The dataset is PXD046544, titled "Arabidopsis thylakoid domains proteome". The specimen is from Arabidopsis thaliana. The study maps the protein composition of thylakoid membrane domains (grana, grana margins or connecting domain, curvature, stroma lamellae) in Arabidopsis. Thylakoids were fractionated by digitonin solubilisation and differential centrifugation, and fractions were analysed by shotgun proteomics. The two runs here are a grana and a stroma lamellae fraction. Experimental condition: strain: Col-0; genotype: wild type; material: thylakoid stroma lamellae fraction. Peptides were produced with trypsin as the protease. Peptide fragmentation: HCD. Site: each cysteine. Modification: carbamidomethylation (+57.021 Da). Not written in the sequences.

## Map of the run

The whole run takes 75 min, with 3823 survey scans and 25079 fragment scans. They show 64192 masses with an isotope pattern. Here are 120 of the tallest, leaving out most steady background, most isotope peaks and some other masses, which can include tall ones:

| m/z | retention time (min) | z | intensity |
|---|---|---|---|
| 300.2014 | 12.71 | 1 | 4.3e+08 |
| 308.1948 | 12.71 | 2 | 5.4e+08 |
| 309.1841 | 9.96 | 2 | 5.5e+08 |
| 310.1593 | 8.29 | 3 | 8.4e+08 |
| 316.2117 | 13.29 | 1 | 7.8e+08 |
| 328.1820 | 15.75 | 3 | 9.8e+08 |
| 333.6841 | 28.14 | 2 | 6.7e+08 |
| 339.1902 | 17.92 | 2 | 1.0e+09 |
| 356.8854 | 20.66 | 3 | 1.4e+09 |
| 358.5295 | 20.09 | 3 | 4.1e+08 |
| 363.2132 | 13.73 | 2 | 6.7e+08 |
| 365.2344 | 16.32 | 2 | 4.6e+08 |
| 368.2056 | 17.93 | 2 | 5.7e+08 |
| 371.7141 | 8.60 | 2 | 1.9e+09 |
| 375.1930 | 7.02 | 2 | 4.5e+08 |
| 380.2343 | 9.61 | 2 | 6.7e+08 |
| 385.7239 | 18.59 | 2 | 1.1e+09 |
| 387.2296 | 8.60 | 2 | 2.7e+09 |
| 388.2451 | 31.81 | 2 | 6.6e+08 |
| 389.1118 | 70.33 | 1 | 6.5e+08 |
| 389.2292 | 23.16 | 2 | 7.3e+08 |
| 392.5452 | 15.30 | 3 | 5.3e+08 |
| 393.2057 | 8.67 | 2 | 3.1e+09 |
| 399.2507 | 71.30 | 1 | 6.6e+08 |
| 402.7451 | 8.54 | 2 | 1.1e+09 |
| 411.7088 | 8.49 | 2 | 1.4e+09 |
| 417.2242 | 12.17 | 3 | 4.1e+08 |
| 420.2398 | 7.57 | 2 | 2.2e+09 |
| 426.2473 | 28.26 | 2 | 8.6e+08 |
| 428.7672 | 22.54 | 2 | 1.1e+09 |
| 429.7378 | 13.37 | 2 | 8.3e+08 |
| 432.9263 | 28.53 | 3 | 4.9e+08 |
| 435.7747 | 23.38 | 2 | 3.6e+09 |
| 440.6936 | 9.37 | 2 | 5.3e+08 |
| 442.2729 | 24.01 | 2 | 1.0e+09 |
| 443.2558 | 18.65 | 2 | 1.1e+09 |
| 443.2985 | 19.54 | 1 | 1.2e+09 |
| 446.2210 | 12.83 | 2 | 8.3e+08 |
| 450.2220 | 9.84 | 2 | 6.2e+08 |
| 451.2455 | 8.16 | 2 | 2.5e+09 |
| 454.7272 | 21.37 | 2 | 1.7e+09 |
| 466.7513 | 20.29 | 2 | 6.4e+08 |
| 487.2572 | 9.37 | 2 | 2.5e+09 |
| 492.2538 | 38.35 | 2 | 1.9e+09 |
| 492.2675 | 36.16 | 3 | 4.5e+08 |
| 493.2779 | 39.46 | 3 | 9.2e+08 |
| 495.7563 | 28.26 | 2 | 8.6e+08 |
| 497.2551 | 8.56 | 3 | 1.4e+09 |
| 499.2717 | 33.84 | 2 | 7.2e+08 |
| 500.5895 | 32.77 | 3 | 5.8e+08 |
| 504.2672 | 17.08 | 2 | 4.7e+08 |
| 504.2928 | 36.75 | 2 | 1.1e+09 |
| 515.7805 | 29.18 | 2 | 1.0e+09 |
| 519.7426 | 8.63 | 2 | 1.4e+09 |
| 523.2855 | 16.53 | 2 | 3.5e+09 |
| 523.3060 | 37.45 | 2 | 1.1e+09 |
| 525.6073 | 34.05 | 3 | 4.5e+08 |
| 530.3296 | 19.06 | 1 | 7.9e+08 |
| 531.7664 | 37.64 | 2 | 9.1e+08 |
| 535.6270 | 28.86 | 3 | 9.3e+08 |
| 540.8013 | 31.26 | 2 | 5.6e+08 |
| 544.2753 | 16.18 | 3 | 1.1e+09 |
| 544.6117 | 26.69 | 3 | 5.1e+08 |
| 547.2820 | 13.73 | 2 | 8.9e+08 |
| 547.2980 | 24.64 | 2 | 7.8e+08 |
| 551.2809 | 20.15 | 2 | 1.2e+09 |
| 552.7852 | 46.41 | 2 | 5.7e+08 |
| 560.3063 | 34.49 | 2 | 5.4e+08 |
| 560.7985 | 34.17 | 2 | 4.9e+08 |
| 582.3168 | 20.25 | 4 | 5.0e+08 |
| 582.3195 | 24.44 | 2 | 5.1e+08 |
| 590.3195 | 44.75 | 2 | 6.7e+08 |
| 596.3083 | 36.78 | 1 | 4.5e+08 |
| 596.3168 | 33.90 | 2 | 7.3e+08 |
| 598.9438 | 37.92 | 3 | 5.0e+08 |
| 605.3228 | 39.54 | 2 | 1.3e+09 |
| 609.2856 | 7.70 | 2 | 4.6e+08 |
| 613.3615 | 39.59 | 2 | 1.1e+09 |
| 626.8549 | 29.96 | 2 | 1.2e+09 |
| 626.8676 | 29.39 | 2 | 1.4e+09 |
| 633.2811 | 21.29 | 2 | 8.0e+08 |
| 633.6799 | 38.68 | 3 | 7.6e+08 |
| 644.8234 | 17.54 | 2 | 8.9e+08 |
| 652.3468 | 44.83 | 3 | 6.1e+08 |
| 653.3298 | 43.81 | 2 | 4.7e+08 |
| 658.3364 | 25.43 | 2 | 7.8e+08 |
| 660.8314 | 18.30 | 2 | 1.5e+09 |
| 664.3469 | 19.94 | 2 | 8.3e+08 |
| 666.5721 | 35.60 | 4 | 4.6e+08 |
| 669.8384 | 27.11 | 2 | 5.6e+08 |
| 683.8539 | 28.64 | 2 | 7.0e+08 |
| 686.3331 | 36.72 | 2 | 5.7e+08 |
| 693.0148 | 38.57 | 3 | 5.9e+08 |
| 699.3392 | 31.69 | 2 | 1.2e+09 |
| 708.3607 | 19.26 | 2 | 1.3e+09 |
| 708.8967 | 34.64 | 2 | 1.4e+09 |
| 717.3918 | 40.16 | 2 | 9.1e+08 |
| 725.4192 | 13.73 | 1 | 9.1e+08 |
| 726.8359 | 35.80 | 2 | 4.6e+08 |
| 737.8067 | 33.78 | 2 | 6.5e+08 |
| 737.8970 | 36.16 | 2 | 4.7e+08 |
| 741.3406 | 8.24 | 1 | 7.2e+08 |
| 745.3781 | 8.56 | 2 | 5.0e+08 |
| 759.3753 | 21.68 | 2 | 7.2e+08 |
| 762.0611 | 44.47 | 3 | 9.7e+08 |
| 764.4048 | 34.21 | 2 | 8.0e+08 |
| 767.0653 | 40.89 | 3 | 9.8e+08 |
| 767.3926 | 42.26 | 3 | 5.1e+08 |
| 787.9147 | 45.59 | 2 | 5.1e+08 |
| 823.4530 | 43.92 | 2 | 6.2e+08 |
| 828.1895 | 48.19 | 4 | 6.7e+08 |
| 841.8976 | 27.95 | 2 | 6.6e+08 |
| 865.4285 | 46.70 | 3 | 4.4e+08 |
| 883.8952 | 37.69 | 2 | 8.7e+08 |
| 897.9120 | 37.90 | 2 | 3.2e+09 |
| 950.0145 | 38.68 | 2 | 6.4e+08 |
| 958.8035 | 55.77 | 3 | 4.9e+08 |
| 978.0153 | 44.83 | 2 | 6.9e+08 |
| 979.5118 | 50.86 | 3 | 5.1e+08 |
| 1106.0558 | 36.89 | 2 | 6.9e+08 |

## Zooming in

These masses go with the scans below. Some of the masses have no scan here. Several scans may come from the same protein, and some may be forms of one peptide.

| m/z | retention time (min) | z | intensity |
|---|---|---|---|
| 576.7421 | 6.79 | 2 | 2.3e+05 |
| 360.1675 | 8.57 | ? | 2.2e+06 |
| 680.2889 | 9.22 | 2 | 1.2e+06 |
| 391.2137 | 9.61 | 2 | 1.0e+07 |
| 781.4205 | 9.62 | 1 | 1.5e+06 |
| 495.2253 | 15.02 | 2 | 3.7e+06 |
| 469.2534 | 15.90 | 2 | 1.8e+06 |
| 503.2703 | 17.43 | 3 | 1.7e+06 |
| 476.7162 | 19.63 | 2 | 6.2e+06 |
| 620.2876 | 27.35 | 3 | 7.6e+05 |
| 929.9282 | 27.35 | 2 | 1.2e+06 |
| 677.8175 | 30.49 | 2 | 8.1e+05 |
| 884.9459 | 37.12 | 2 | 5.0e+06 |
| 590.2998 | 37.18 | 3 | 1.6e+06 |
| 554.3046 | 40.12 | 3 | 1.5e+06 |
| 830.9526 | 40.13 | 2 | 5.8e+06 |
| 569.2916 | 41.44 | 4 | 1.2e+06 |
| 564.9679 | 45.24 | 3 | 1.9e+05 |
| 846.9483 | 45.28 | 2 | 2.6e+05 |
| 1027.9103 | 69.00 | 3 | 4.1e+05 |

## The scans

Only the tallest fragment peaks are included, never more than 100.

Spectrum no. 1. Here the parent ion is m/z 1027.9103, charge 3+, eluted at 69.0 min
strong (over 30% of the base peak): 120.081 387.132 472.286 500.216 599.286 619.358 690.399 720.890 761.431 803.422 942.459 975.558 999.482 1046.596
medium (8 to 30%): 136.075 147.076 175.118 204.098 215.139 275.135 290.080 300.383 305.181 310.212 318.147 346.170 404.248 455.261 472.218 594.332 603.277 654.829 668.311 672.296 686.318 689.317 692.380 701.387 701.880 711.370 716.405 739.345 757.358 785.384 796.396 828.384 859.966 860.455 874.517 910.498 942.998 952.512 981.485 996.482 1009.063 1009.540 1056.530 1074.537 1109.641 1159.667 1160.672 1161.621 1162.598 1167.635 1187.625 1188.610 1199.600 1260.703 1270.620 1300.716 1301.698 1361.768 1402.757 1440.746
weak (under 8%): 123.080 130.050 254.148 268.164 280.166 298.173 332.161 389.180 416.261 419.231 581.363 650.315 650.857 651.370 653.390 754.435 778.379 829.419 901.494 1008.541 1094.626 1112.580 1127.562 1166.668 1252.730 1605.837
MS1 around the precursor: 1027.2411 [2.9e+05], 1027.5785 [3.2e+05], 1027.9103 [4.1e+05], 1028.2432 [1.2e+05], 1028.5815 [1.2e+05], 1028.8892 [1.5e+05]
Fragment ions: imm F at 120.081, y1 at 175.118, b3-CH4SO at 254.148, internal PVT-H2O at 280.166, internal PVT at 298.173, b3 at 318.147, internal LTGF at 419.231, y4-NH3 at 455.261, y4 at 472.286, b6 at 603.277, y5 at 619.358, b7-H2O at 672.296, y6 at 690.399, y7 at 761.431, b8-H2O at 785.384, y8 at 874.517, y9 at 975.558, y10 at 1046.596, b11-H2O at 1056.530, b11 at 1074.537, y11 at 1159.667, y11+i at 1160.672, b12 at 1187.625, b13 at 1300.716, y13 at 1361.768, b16 at 1605.837
Best hit: M[+15.9949]GIDGLSIGTILLTGFITTLATLAAFPVTR isolated at M+2, 0.99

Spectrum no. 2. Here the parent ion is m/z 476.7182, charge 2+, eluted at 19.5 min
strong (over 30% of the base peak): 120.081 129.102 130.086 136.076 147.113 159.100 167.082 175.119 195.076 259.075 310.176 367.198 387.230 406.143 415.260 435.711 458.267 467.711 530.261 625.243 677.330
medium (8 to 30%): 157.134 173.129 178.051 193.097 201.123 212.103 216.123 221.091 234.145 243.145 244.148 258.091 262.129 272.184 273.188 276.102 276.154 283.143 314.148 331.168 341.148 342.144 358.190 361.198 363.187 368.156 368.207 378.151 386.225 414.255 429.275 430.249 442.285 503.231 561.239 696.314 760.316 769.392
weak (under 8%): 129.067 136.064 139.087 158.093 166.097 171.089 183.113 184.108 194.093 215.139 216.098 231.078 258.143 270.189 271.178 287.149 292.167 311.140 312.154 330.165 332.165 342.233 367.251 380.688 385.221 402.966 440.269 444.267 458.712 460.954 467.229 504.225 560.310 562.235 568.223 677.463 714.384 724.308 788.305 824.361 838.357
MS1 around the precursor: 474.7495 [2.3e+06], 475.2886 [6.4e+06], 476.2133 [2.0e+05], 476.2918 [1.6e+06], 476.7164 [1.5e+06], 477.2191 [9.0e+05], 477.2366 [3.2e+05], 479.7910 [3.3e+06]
Fragment ions: imm F at 120.081, y1-H2O at 129.102, y1-NH3 at 130.086, imm Y at 136.076, y1 at 147.113, internal YG-CO at 193.097, b2-CH4SO at 212.103, internal YG at 221.091, b2-H2O at 258.091, b2-NH3 at 259.075, b2 at 276.102, internal FY-CO at 283.143, y2-H2O at 292.167, y2 at 310.176, internal FY at 311.140, y3 at 367.198, b3-NH3 at 406.143, precursor-H2O²⁺ at 467.711, y4 at 530.261, b4-H2O at 568.223, b5-H2O at 625.243, y5 at 677.330, b6-H2O at 788.305, y6 at 824.361
Best hit: QM[+15.9949]FYGYK, 0.90

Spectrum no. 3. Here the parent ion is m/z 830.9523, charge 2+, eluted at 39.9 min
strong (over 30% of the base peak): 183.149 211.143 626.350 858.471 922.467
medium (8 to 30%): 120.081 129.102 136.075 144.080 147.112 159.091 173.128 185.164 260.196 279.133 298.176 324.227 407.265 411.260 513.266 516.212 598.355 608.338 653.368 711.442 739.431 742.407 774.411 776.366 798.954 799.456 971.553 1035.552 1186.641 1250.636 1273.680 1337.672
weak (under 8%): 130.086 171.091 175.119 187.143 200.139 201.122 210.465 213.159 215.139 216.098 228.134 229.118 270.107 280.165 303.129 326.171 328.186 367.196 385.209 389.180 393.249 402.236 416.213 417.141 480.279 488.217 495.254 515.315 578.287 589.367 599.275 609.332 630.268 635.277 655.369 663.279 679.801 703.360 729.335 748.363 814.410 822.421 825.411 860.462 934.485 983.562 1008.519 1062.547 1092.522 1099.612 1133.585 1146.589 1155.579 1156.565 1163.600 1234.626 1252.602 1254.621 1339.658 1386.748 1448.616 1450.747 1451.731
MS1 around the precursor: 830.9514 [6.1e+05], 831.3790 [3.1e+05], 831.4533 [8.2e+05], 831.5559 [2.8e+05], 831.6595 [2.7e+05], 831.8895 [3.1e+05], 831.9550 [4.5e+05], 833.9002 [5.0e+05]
Fragment ions: imm F at 120.081, y1-H2O at 129.102, y1-NH3 at 130.086, y1 at 147.112, internal LS-CO at 173.128, a2 at 183.149, internal LS at 201.122, b2 at 211.143, internal SQ at 216.098, y2 at 260.196, internal PGD at 270.107, internal PLS-H2O at 280.165, internal PLS at 298.176, internal SSQ at 303.129, b3 at 324.227, internal PLSS at 385.209, b4-H2O at 393.249, y3 at 407.265, b4 at 411.260, internal LSSQ at 416.213, internal PGDM[+15.9949] at 417.141, b5-H2O at 480.279, internal PLSSQ at 513.266, internal PGDM[+15.9949]V at 516.212, y5-CH4SO at 589.367, a6 at 598.355, b6-H2O at 608.338, b6-NH3 at 609.332, b6 at 626.350, y5 at 653.368, internal PGDM[+15.9949]VF at 663.279, a7 at 711.442, b7 at 739.431, y14-CH4SO²⁺ at 742.407, y14²⁺ at 774.411, precursor-CH4SO²⁺ at 798.954, precursor-CH4SO²⁺+i at 799.456, y7 at 825.411, y8-CH4SO at 858.471, y8 at 922.467, y9-CH4SO at 971.553, b10 at 1008.519, y9 at 1035.552, y10-CH4SO at 1099.612, y10-NH3 at 1146.589, b11 at 1155.579, y10 at 1163.600, y11-CH4SO at 1186.641, y11 at 1250.636, b12 at 1254.621, y12-CH4SO at 1273.680, y12 at 1337.672, y13 at 1450.747
Best hit: IPLSSQLPGDM[+15.9949]VFIK, 0.99

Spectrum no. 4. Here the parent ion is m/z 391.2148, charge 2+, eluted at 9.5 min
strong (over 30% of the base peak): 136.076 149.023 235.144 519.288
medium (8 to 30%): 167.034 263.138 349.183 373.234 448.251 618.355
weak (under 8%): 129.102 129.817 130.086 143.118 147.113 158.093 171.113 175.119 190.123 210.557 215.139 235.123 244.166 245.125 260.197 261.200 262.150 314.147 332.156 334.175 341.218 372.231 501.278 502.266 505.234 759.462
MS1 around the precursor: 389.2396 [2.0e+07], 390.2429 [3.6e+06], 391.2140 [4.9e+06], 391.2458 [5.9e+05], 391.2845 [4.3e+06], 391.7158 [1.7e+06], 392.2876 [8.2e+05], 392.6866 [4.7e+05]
Fragment ions: imm Y at 136.076, internal VA-CO at 143.118, y1-NH3 at 158.093, internal VA at 171.113, y1 at 175.119, a2 at 235.144, b2-H2O at 245.125, y2 at 262.150, b2 at 263.138, y3-NH3 at 332.156, b3 at 334.175, y3 at 349.183, y4 at 448.251, y5-H2O at 501.278, b5-H2O at 502.266, y5 at 519.288, y6 at 618.355
Best hit: YVAVSSR, 0.99

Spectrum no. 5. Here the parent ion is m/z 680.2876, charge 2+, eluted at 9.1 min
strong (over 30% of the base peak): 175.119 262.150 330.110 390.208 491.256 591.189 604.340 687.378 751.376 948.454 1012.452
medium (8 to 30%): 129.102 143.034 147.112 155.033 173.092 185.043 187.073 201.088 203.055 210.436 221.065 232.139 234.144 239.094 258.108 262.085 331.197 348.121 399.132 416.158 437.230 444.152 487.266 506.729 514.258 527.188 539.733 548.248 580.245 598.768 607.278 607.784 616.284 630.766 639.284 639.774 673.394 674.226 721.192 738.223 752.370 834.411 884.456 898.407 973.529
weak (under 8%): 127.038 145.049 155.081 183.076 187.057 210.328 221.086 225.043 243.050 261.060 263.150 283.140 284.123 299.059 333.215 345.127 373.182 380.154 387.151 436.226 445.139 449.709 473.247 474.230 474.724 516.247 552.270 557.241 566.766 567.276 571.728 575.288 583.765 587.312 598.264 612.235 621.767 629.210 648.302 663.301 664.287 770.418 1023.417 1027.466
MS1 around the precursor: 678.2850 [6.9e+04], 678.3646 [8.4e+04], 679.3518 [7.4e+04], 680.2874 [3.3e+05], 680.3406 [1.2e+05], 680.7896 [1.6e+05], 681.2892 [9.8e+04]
Fragment ions: a2 at 173.092, y1 at 175.119, b2-H2O at 183.076, b2 at 201.088, y2 at 262.150, b3-CH4SO at 284.123, b3-H2O at 330.110, b3 at 348.121, y3-NH3 at 373.182, y3 at 390.208, b4-H2O at 444.152, b4-NH3 at 445.139, y7²⁺ at 449.709, y4-H2O at 473.247, y4-NH3 at 474.230, y4 at 491.256, y8²⁺ at 506.729, y9-CH4SO²⁺ at 548.248, y9-NH3²⁺ at 571.728, y9²⁺ at 580.245, y5-NH3 at 587.312, y5 at 604.340, b6-H2O at 738.223, y7 at 898.407, y8 at 1012.452
Best hit: EAM[+15.9949]NM[+31.9898]MLTQSR, 0.55 or EAM[+15.9949]NMM[+31.9898]LTQSR, 0.35
The fragments leave the site open.

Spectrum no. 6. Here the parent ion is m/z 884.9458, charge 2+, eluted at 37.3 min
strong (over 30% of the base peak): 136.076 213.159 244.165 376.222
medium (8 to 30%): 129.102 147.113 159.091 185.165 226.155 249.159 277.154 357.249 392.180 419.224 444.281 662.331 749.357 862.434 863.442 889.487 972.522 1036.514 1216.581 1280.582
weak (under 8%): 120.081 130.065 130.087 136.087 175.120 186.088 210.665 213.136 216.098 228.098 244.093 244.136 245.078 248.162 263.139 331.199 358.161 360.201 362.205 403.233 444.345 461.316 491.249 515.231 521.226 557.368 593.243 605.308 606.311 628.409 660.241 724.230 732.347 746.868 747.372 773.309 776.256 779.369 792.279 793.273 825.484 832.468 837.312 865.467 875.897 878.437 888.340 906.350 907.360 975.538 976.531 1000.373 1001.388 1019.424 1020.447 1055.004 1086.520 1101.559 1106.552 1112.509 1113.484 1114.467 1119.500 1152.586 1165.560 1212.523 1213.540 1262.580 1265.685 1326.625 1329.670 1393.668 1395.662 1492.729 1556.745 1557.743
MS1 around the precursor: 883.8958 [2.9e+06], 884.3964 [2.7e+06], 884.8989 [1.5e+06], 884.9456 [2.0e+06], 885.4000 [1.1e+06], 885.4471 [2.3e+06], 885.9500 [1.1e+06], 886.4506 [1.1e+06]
Fragment ions: y1-H2O at 129.102, y1-NH3 at 130.087, imm Y at 136.076, y1 at 147.113, a2 at 185.165, b2 at 213.159, y2-H2O at 226.155, y2 at 244.165, internal DE at 245.078, internal YL-CO at 249.159, internal VY at 263.139, internal YL at 277.154, y3 at 357.249, internal LDE at 358.161, b3 at 376.222, internal YLD at 392.180, y4 at 444.281, internal VYLD at 491.249, internal YLDE at 521.226, y5 at 557.368, y6 at 628.409, y9-CH4SO at 825.484, y9 at 889.487, y10-CH4SO at 972.522, y10 at 1036.514, y11-CH4SO at 1101.559, y11 at 1165.560, b11 at 1212.523, y12-CH4SO at 1216.581, y12-H2O at 1262.580, y12 at 1280.582, y13-CH4SO at 1329.670, y13 at 1393.668, y14-CH4SO at 1492.729, y14 at 1556.745, y14+i at 1557.743
Best hit: LVYLDEM[+15.9949]GGM[+15.9949]AISIPK, 0.99

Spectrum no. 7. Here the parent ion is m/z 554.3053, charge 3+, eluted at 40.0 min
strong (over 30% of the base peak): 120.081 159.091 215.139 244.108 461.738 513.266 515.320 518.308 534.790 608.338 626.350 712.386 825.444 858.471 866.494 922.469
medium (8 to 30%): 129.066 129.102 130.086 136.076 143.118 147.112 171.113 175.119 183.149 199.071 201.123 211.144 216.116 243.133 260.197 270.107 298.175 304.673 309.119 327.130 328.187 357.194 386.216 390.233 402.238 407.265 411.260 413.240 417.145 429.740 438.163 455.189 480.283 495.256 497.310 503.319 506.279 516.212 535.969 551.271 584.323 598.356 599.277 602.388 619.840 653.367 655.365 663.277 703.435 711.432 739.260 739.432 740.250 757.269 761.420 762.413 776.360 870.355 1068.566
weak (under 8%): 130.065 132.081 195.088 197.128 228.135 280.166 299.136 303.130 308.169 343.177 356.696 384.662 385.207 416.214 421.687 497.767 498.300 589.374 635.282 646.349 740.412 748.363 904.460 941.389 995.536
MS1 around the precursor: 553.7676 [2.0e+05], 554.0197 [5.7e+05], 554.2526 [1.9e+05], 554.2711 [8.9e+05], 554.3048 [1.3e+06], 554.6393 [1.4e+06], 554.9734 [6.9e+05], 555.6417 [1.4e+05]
The same neutral mass as scan 3, in a different charge state and at about the same time. Shared peaks include scan 3's b4, b6, b7, y1, y2, y3, y5 and y8.
Fragment ions: imm F at 120.081, y1-H2O at 129.102, y1-NH3 at 130.086, y1 at 147.112, a2 at 183.149, b2 at 211.144, y2 at 260.197, internal PGD at 270.107, internal PLS-H2O at 280.166, internal PLS at 298.175, internal SSQ at 303.130, internal PLSS at 385.207, y3-NH3 at 390.233, y3 at 407.265, b4 at 411.260, internal LSSQ at 416.214, internal PGDM[+15.9949] at 417.145, y8-CH4SO²⁺ at 429.740, y8²⁺ at 461.738, b5-H2O at 480.283, internal PLSSQ at 513.266, internal PGDM[+15.9949]V at 516.212, y5-CH4SO at 589.374, a6 at 598.356, b6-H2O at 608.338, b6 at 626.350, y5 at 653.367, internal PGDM[+15.9949]VF at 663.277, b7 at 739.432, y7-CH4SO at 761.420, y8-CH4SO at 858.471, y8-H2O at 904.460, y8 at 922.469
Best hit: IPLSSQLPGDM[+15.9949]VFIK, 0.98

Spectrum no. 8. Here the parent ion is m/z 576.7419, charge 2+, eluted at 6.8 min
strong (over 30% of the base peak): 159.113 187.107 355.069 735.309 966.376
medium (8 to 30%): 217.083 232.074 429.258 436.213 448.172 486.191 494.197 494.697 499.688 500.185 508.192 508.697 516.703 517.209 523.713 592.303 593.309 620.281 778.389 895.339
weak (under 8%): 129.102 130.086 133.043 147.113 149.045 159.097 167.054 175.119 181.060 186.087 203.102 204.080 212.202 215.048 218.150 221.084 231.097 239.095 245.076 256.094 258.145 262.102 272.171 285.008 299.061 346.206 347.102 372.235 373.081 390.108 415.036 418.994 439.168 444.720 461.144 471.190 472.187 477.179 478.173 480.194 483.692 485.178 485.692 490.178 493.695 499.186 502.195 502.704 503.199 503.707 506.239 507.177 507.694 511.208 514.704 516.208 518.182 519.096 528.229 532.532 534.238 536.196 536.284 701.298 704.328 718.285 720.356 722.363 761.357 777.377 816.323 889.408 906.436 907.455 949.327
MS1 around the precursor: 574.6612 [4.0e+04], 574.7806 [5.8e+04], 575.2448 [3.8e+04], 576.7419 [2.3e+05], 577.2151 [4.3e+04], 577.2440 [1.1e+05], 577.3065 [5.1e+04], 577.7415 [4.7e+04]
Fragment ions: y1-H2O at 129.102, y1-NH3 at 130.086, imm C(cam) at 133.043, y1 at 147.113, a2 at 159.113, b2 at 187.107, y2 at 218.150, b3 at 258.145, y3 at 346.206, internal ACD at 347.102, internal CDN at 390.108, y7-H2O²⁺ at 439.168, y7²⁺ at 448.172, internal ACDN at 461.144, y8²⁺ at 483.692, y4 at 506.239, y5 at 620.281, y6-NH3 at 718.285, y6 at 735.309, y7 at 895.339, y8 at 966.376
Best hit: SVACDNCQAK, 0.99

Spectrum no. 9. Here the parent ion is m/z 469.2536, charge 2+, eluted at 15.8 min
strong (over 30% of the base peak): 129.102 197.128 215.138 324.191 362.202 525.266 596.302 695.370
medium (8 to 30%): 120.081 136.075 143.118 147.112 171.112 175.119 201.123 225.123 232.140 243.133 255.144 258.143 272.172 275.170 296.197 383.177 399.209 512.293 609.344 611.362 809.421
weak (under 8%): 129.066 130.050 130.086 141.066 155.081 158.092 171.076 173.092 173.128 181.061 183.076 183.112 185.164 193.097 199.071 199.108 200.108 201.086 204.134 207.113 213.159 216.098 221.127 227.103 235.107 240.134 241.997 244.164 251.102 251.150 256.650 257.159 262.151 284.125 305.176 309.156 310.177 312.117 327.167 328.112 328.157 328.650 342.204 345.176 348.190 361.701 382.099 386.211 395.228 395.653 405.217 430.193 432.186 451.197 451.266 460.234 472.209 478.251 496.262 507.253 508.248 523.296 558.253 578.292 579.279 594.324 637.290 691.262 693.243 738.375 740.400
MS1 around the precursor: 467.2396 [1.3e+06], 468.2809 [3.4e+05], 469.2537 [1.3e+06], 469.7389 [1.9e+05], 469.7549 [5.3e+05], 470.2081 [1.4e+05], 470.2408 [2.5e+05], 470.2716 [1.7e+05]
Fragment ions: y1-H2O at 129.102, y1-NH3 at 130.086, imm Y at 136.075, internal VA-CO at 143.118, y1 at 147.112, internal VA at 171.112, internal LV-CO at 185.164, internal AY-CO at 207.113, internal LV at 213.159, a2 at 215.138, internal SQ at 216.098, b2-H2O at 225.123, internal AY at 235.107, b2 at 243.133, internal YS at 251.102, y2-H2O at 257.159, y2-NH3 at 258.143, y2 at 275.170, b3-H2O at 324.191, b3 at 342.204, y3-NH3 at 345.176, y6²⁺ at 348.190, y3 at 362.202, b4-H2O at 395.228, y4-H2O at 507.253, y4 at 525.266, y5-H2O at 578.292, y5-NH3 at 579.279, y5 at 596.302, y6 at 695.370
Best hit: ELVAYSQK, 0.99

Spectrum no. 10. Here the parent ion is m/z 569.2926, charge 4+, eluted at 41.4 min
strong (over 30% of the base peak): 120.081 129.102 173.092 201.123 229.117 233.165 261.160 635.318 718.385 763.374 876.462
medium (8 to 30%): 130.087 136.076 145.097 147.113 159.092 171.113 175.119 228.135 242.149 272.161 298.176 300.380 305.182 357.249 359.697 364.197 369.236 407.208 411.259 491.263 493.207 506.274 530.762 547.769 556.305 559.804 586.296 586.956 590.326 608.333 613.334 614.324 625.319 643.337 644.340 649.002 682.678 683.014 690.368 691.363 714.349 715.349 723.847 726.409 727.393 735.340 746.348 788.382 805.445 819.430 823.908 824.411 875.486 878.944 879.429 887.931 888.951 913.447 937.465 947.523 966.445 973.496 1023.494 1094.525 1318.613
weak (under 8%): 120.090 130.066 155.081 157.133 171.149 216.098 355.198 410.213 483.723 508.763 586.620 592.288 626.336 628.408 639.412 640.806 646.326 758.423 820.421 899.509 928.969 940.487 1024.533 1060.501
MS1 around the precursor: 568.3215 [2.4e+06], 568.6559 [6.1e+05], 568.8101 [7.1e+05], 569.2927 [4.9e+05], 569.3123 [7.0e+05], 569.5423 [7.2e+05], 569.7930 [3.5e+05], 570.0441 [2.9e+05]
Fragment ions: imm F at 120.081, y1-H2O at 129.102, y1-NH3 at 130.087, y1 at 147.113, imm W at 159.092, a2 at 201.123, b2 at 229.117, internal TAV at 272.161, y3 at 305.182, y6-H2O²⁺ at 355.198, y6²⁺ at 364.197, y4 at 491.263, y9²⁺ at 530.762, y5 at 590.326, y15³⁺ at 592.288, y16³⁺ at 625.319, y17³⁺ at 649.002, y18³⁺ at 682.678, y18³⁺+i at 683.014, b7 at 715.349, y12²⁺ at 723.847, y6 at 727.393, y14²⁺ at 823.908, y14²⁺+i at 824.411, y15-H2O²⁺ at 878.944, y15-NH3²⁺ at 879.429, y15²⁺ at 887.931, y8 at 913.447, y16-NH3²⁺ at 928.969, y16²⁺ at 937.465, y9 at 1060.501, y11 at 1318.613
Best hit: VETAVQSLKEEFGEHVWGTK, 0.99

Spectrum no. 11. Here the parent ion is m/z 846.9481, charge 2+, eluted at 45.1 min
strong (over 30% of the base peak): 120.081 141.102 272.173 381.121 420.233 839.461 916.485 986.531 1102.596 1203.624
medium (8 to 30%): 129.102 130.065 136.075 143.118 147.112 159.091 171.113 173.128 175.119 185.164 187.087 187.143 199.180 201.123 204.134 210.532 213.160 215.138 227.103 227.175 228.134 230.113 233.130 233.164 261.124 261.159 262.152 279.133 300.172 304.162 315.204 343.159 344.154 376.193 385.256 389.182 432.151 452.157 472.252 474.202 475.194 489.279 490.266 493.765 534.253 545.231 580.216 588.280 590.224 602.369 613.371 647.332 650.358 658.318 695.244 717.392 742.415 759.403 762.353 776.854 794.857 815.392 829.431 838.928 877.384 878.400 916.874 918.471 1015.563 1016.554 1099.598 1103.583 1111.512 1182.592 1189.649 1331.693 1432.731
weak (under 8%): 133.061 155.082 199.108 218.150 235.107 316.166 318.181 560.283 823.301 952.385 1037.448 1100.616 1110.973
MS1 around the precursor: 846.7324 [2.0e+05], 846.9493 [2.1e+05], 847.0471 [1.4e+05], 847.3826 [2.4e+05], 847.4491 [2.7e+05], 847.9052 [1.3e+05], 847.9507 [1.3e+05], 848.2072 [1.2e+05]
Fragment ions: imm F at 120.081, y1 at 175.119, internal TGA at 230.113, a2 at 233.164, b2 at 261.159, y2 at 262.152, y3 at 376.193, b5-H2O at 472.252, y4 at 489.279, b5 at 490.266, y5 at 602.369, y6 at 717.392, b8-H2O at 759.403, y8 at 916.485, y9 at 1015.563, y10 at 1102.596, y11 at 1203.624, y13 at 1331.693, y14 at 1432.731
Best hit: FLTGATSVAQDLLNSR, 0.99

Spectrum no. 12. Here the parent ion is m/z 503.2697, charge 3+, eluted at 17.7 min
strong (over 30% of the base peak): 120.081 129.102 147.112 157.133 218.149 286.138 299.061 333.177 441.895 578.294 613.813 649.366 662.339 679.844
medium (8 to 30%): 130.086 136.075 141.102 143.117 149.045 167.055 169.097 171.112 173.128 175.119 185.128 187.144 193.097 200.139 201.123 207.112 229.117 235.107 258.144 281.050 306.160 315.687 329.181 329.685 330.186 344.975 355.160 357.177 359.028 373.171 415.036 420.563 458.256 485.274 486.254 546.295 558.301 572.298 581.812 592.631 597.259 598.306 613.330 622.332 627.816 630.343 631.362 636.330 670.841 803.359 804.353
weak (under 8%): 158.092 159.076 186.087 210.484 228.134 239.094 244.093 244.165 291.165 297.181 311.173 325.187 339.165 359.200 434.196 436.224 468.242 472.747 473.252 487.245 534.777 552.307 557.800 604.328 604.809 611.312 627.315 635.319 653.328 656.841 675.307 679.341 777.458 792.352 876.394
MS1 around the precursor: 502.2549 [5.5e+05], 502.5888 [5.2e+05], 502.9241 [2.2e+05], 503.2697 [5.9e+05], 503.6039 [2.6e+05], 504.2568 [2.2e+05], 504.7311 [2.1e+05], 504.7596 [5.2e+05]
Fragment ions: imm Y at 136.075, a2 at 157.133, y1-NH3 at 158.092, y1 at 175.119, b2 at 185.128, y5²⁺ at 325.187, y12³⁺ at 441.895, y9²⁺ at 534.777, y10-CH4SO²⁺ at 546.295, y10²⁺ at 578.294, y11-CH4SO²⁺ at 581.812, y11-H2O²⁺ at 604.809, y11²⁺ at 613.813, y12-CH4SO²⁺ at 630.343, y5 at 649.366, y12-H2O²⁺ at 653.328, y12²⁺ at 662.339, y6 at 777.458
Best hit: AIPASGSM[+15.9949]KPTYIR, 0.99

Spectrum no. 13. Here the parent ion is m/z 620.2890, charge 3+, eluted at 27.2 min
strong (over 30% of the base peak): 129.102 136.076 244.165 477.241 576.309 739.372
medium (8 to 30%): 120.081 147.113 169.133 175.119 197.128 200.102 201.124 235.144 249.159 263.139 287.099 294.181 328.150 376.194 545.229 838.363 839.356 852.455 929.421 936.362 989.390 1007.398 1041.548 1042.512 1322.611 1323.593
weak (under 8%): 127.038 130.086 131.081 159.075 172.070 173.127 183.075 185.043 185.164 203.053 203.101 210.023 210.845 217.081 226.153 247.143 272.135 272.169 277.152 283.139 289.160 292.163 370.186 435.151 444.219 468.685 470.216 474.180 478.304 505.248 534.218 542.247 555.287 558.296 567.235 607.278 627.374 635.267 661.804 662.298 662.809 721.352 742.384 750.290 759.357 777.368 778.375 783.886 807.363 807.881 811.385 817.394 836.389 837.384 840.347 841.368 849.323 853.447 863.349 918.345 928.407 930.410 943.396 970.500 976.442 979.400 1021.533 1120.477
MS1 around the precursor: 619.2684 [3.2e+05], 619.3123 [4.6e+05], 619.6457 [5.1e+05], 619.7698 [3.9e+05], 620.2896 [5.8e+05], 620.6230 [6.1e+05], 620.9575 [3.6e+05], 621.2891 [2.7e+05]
Fragment ions: a2 at 131.081, imm Y at 136.076, b2 at 159.075, internal VT-CO at 173.127, y1 at 175.119, internal VT at 201.124, internal TD at 217.081, internal YV-CO at 235.144, internal IY-CO at 249.159, internal YV at 263.139, y2-NH3 at 272.135, internal IY at 277.152, y2 at 289.160, y6²⁺ at 370.186, y3 at 376.194, b4 at 435.151, y4 at 477.241, b5 at 534.218, y10²⁺ at 555.287, y5-H2O at 558.296, y5 at 576.309, a6 at 607.278, b6 at 635.267, y6-H2O at 721.352, y6 at 739.372, b7 at 750.290, y14-H2O²⁺ at 777.368, y7 at 852.455, b9-H2O at 918.345, b9 at 936.362, b10-CH4SO at 943.396, a10 at 979.400, b10-H2O at 989.390, b10 at 1007.398, b11 at 1120.477
Best hit: SAEM[+15.9949]VTDEGAIYVTSNR, 0.99

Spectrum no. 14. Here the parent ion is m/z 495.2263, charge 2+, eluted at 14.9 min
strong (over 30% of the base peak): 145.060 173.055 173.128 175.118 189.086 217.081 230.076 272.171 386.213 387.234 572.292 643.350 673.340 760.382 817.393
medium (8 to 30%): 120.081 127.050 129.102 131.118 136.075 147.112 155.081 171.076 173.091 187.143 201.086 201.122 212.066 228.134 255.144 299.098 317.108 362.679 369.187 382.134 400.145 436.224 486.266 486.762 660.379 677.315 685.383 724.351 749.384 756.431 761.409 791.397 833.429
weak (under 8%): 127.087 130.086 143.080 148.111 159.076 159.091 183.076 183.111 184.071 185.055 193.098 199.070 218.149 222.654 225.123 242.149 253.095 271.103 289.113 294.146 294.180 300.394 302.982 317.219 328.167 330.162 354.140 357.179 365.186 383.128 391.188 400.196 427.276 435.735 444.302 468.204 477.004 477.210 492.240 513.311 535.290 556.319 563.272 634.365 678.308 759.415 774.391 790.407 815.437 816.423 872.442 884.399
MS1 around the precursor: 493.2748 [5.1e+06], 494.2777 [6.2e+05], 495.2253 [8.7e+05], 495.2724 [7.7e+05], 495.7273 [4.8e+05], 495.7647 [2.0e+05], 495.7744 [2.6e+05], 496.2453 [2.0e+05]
Fragment ions: a2 at 145.060, imm W at 159.091, internal ST-H2O at 171.076, b2 at 173.055, y1 at 175.118, internal ST at 189.086, b3-H2O at 212.066, b3 at 230.076, y2-NH3 at 255.144, y2 at 272.171, a4 at 289.113, b4-H2O at 299.098, b4 at 317.108, y5-H2O²⁺ at 328.167, y3-NH3 at 369.187, y3 at 386.213, b5-H2O at 400.145, y7-H2O²⁺ at 400.196, y4 at 572.292, y5 at 673.340, y7 at 817.393
Best hit: DGGSTWNPR, 0.99

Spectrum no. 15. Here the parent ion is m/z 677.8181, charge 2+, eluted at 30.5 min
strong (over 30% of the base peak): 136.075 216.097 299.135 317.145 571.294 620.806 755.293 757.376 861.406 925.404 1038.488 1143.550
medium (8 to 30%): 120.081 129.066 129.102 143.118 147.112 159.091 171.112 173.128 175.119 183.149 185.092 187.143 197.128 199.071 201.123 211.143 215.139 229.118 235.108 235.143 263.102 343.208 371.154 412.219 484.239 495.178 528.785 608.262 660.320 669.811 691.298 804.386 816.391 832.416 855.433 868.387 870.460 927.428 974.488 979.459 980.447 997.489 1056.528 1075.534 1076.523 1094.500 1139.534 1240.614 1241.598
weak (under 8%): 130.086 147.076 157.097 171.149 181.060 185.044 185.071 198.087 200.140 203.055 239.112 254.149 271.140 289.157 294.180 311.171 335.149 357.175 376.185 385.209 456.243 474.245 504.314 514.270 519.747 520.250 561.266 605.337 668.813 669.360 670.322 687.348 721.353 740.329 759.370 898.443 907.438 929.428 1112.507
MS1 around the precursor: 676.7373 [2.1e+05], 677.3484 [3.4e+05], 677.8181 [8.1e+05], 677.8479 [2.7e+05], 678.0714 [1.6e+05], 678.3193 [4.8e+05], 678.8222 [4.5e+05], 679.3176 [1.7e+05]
Fragment ions: y1 at 175.119, b2-H2O at 198.087, b2-NH3 at 199.071, b2 at 216.097, b3-H2O at 299.135, b3 at 317.145, y2 at 335.149, b4-H2O at 412.219, y3 at 495.178, y8²⁺ at 519.747, y8²⁺+i at 520.250, y9-H2O²⁺ at 561.266, y4 at 608.262, precursor-H2O²⁺ at 668.813, y5-CH4SO at 691.298, y5 at 755.293, y6-CH4SO at 804.386, y7-CH4SO at 861.406, y6 at 868.387, y7 at 925.404, y8-CH4SO at 974.488, y8 at 1038.488, y9-CH4SO at 1075.534, y9 at 1139.534
Best hit: TNTLGLM[+15.9949]LCCR, 0.99

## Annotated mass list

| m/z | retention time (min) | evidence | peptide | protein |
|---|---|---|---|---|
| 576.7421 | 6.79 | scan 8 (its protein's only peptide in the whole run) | SVACDNCQAK | Uncharacterized protein (A0A178UH48) (rests on one peptide) |
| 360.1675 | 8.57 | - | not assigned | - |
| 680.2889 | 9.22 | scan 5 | EAM[+15.9949]NM[+31.9898]MLTQSR (site uncertain) | NOL |
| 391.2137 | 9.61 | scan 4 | YVAVSSR | HCF136 |
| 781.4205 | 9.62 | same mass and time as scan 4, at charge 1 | YVAVSSR | HCF136 |
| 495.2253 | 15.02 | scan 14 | DGGSTWNPR | HCF136 |
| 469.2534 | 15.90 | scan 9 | ELVAYSQK | NOL |
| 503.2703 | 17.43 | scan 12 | AIPASGSM[+15.9949]KPTYIR | NOL |
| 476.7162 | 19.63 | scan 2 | QM[+15.9949]FYGYK | ndhD |
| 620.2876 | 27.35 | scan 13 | SAEM[+15.9949]VTDEGAIYVTSNR | HCF136 |
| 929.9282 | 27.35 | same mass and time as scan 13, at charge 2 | SAEM[+15.9949]VTDEGAIYVTSNR | HCF136 |
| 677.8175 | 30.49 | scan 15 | TNTLGLM[+15.9949]LCCR | NOL |
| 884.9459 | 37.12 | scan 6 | LVYLDEM[+15.9949]GGM[+15.9949]AISIPK | ndhD |
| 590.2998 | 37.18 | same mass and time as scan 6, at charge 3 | LVYLDEM[+15.9949]GGM[+15.9949]AISIPK | ndhD |
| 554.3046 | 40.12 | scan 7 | IPLSSQLPGDM[+15.9949]VFIK | HCF136 |
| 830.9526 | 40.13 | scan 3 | IPLSSQLPGDM[+15.9949]VFIK | HCF136 |
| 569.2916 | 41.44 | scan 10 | VETAVQSLKEEFGEHVWGTK | NOL |
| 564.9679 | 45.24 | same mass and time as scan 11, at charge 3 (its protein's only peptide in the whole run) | FLTGATSVAQDLLNSR | TGD4 (rests on one peptide) |
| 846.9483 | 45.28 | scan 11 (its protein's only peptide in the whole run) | FLTGATSVAQDLLNSR | TGD4 (rests on one peptide) |
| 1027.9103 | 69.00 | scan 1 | M[+15.9949]GIDGLSIGTILLTGFITTLATLAAFPVTR isolated at M+2 | ndhD |

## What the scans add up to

- Scans 1, 2 and 6: 3 peptides of NAD(P)H-quinone oxidoreductase chain 4, chloroplastic (ndhD, P26288). These scans cover residues 80-109, 358-373 and 439-445 of its 500 residues.
- Scans 3, 4, 7, 13 and 14: 4 peptides of Photosystem II stability/assembly factor HCF136, chloroplastic (HCF136, O82660). These scans cover residues 125-133, 179-193, 199-215 and 260-266 of its 403 residues.
- Scans 5, 9, 10, 12 and 15: 5 peptides of Chlorophyll(ide) b reductase NOL, chloroplastic (NOL, Q8LEU3). These scans cover residues 116-135, 146-153, 189-210 and 307-320 of its 348 residues.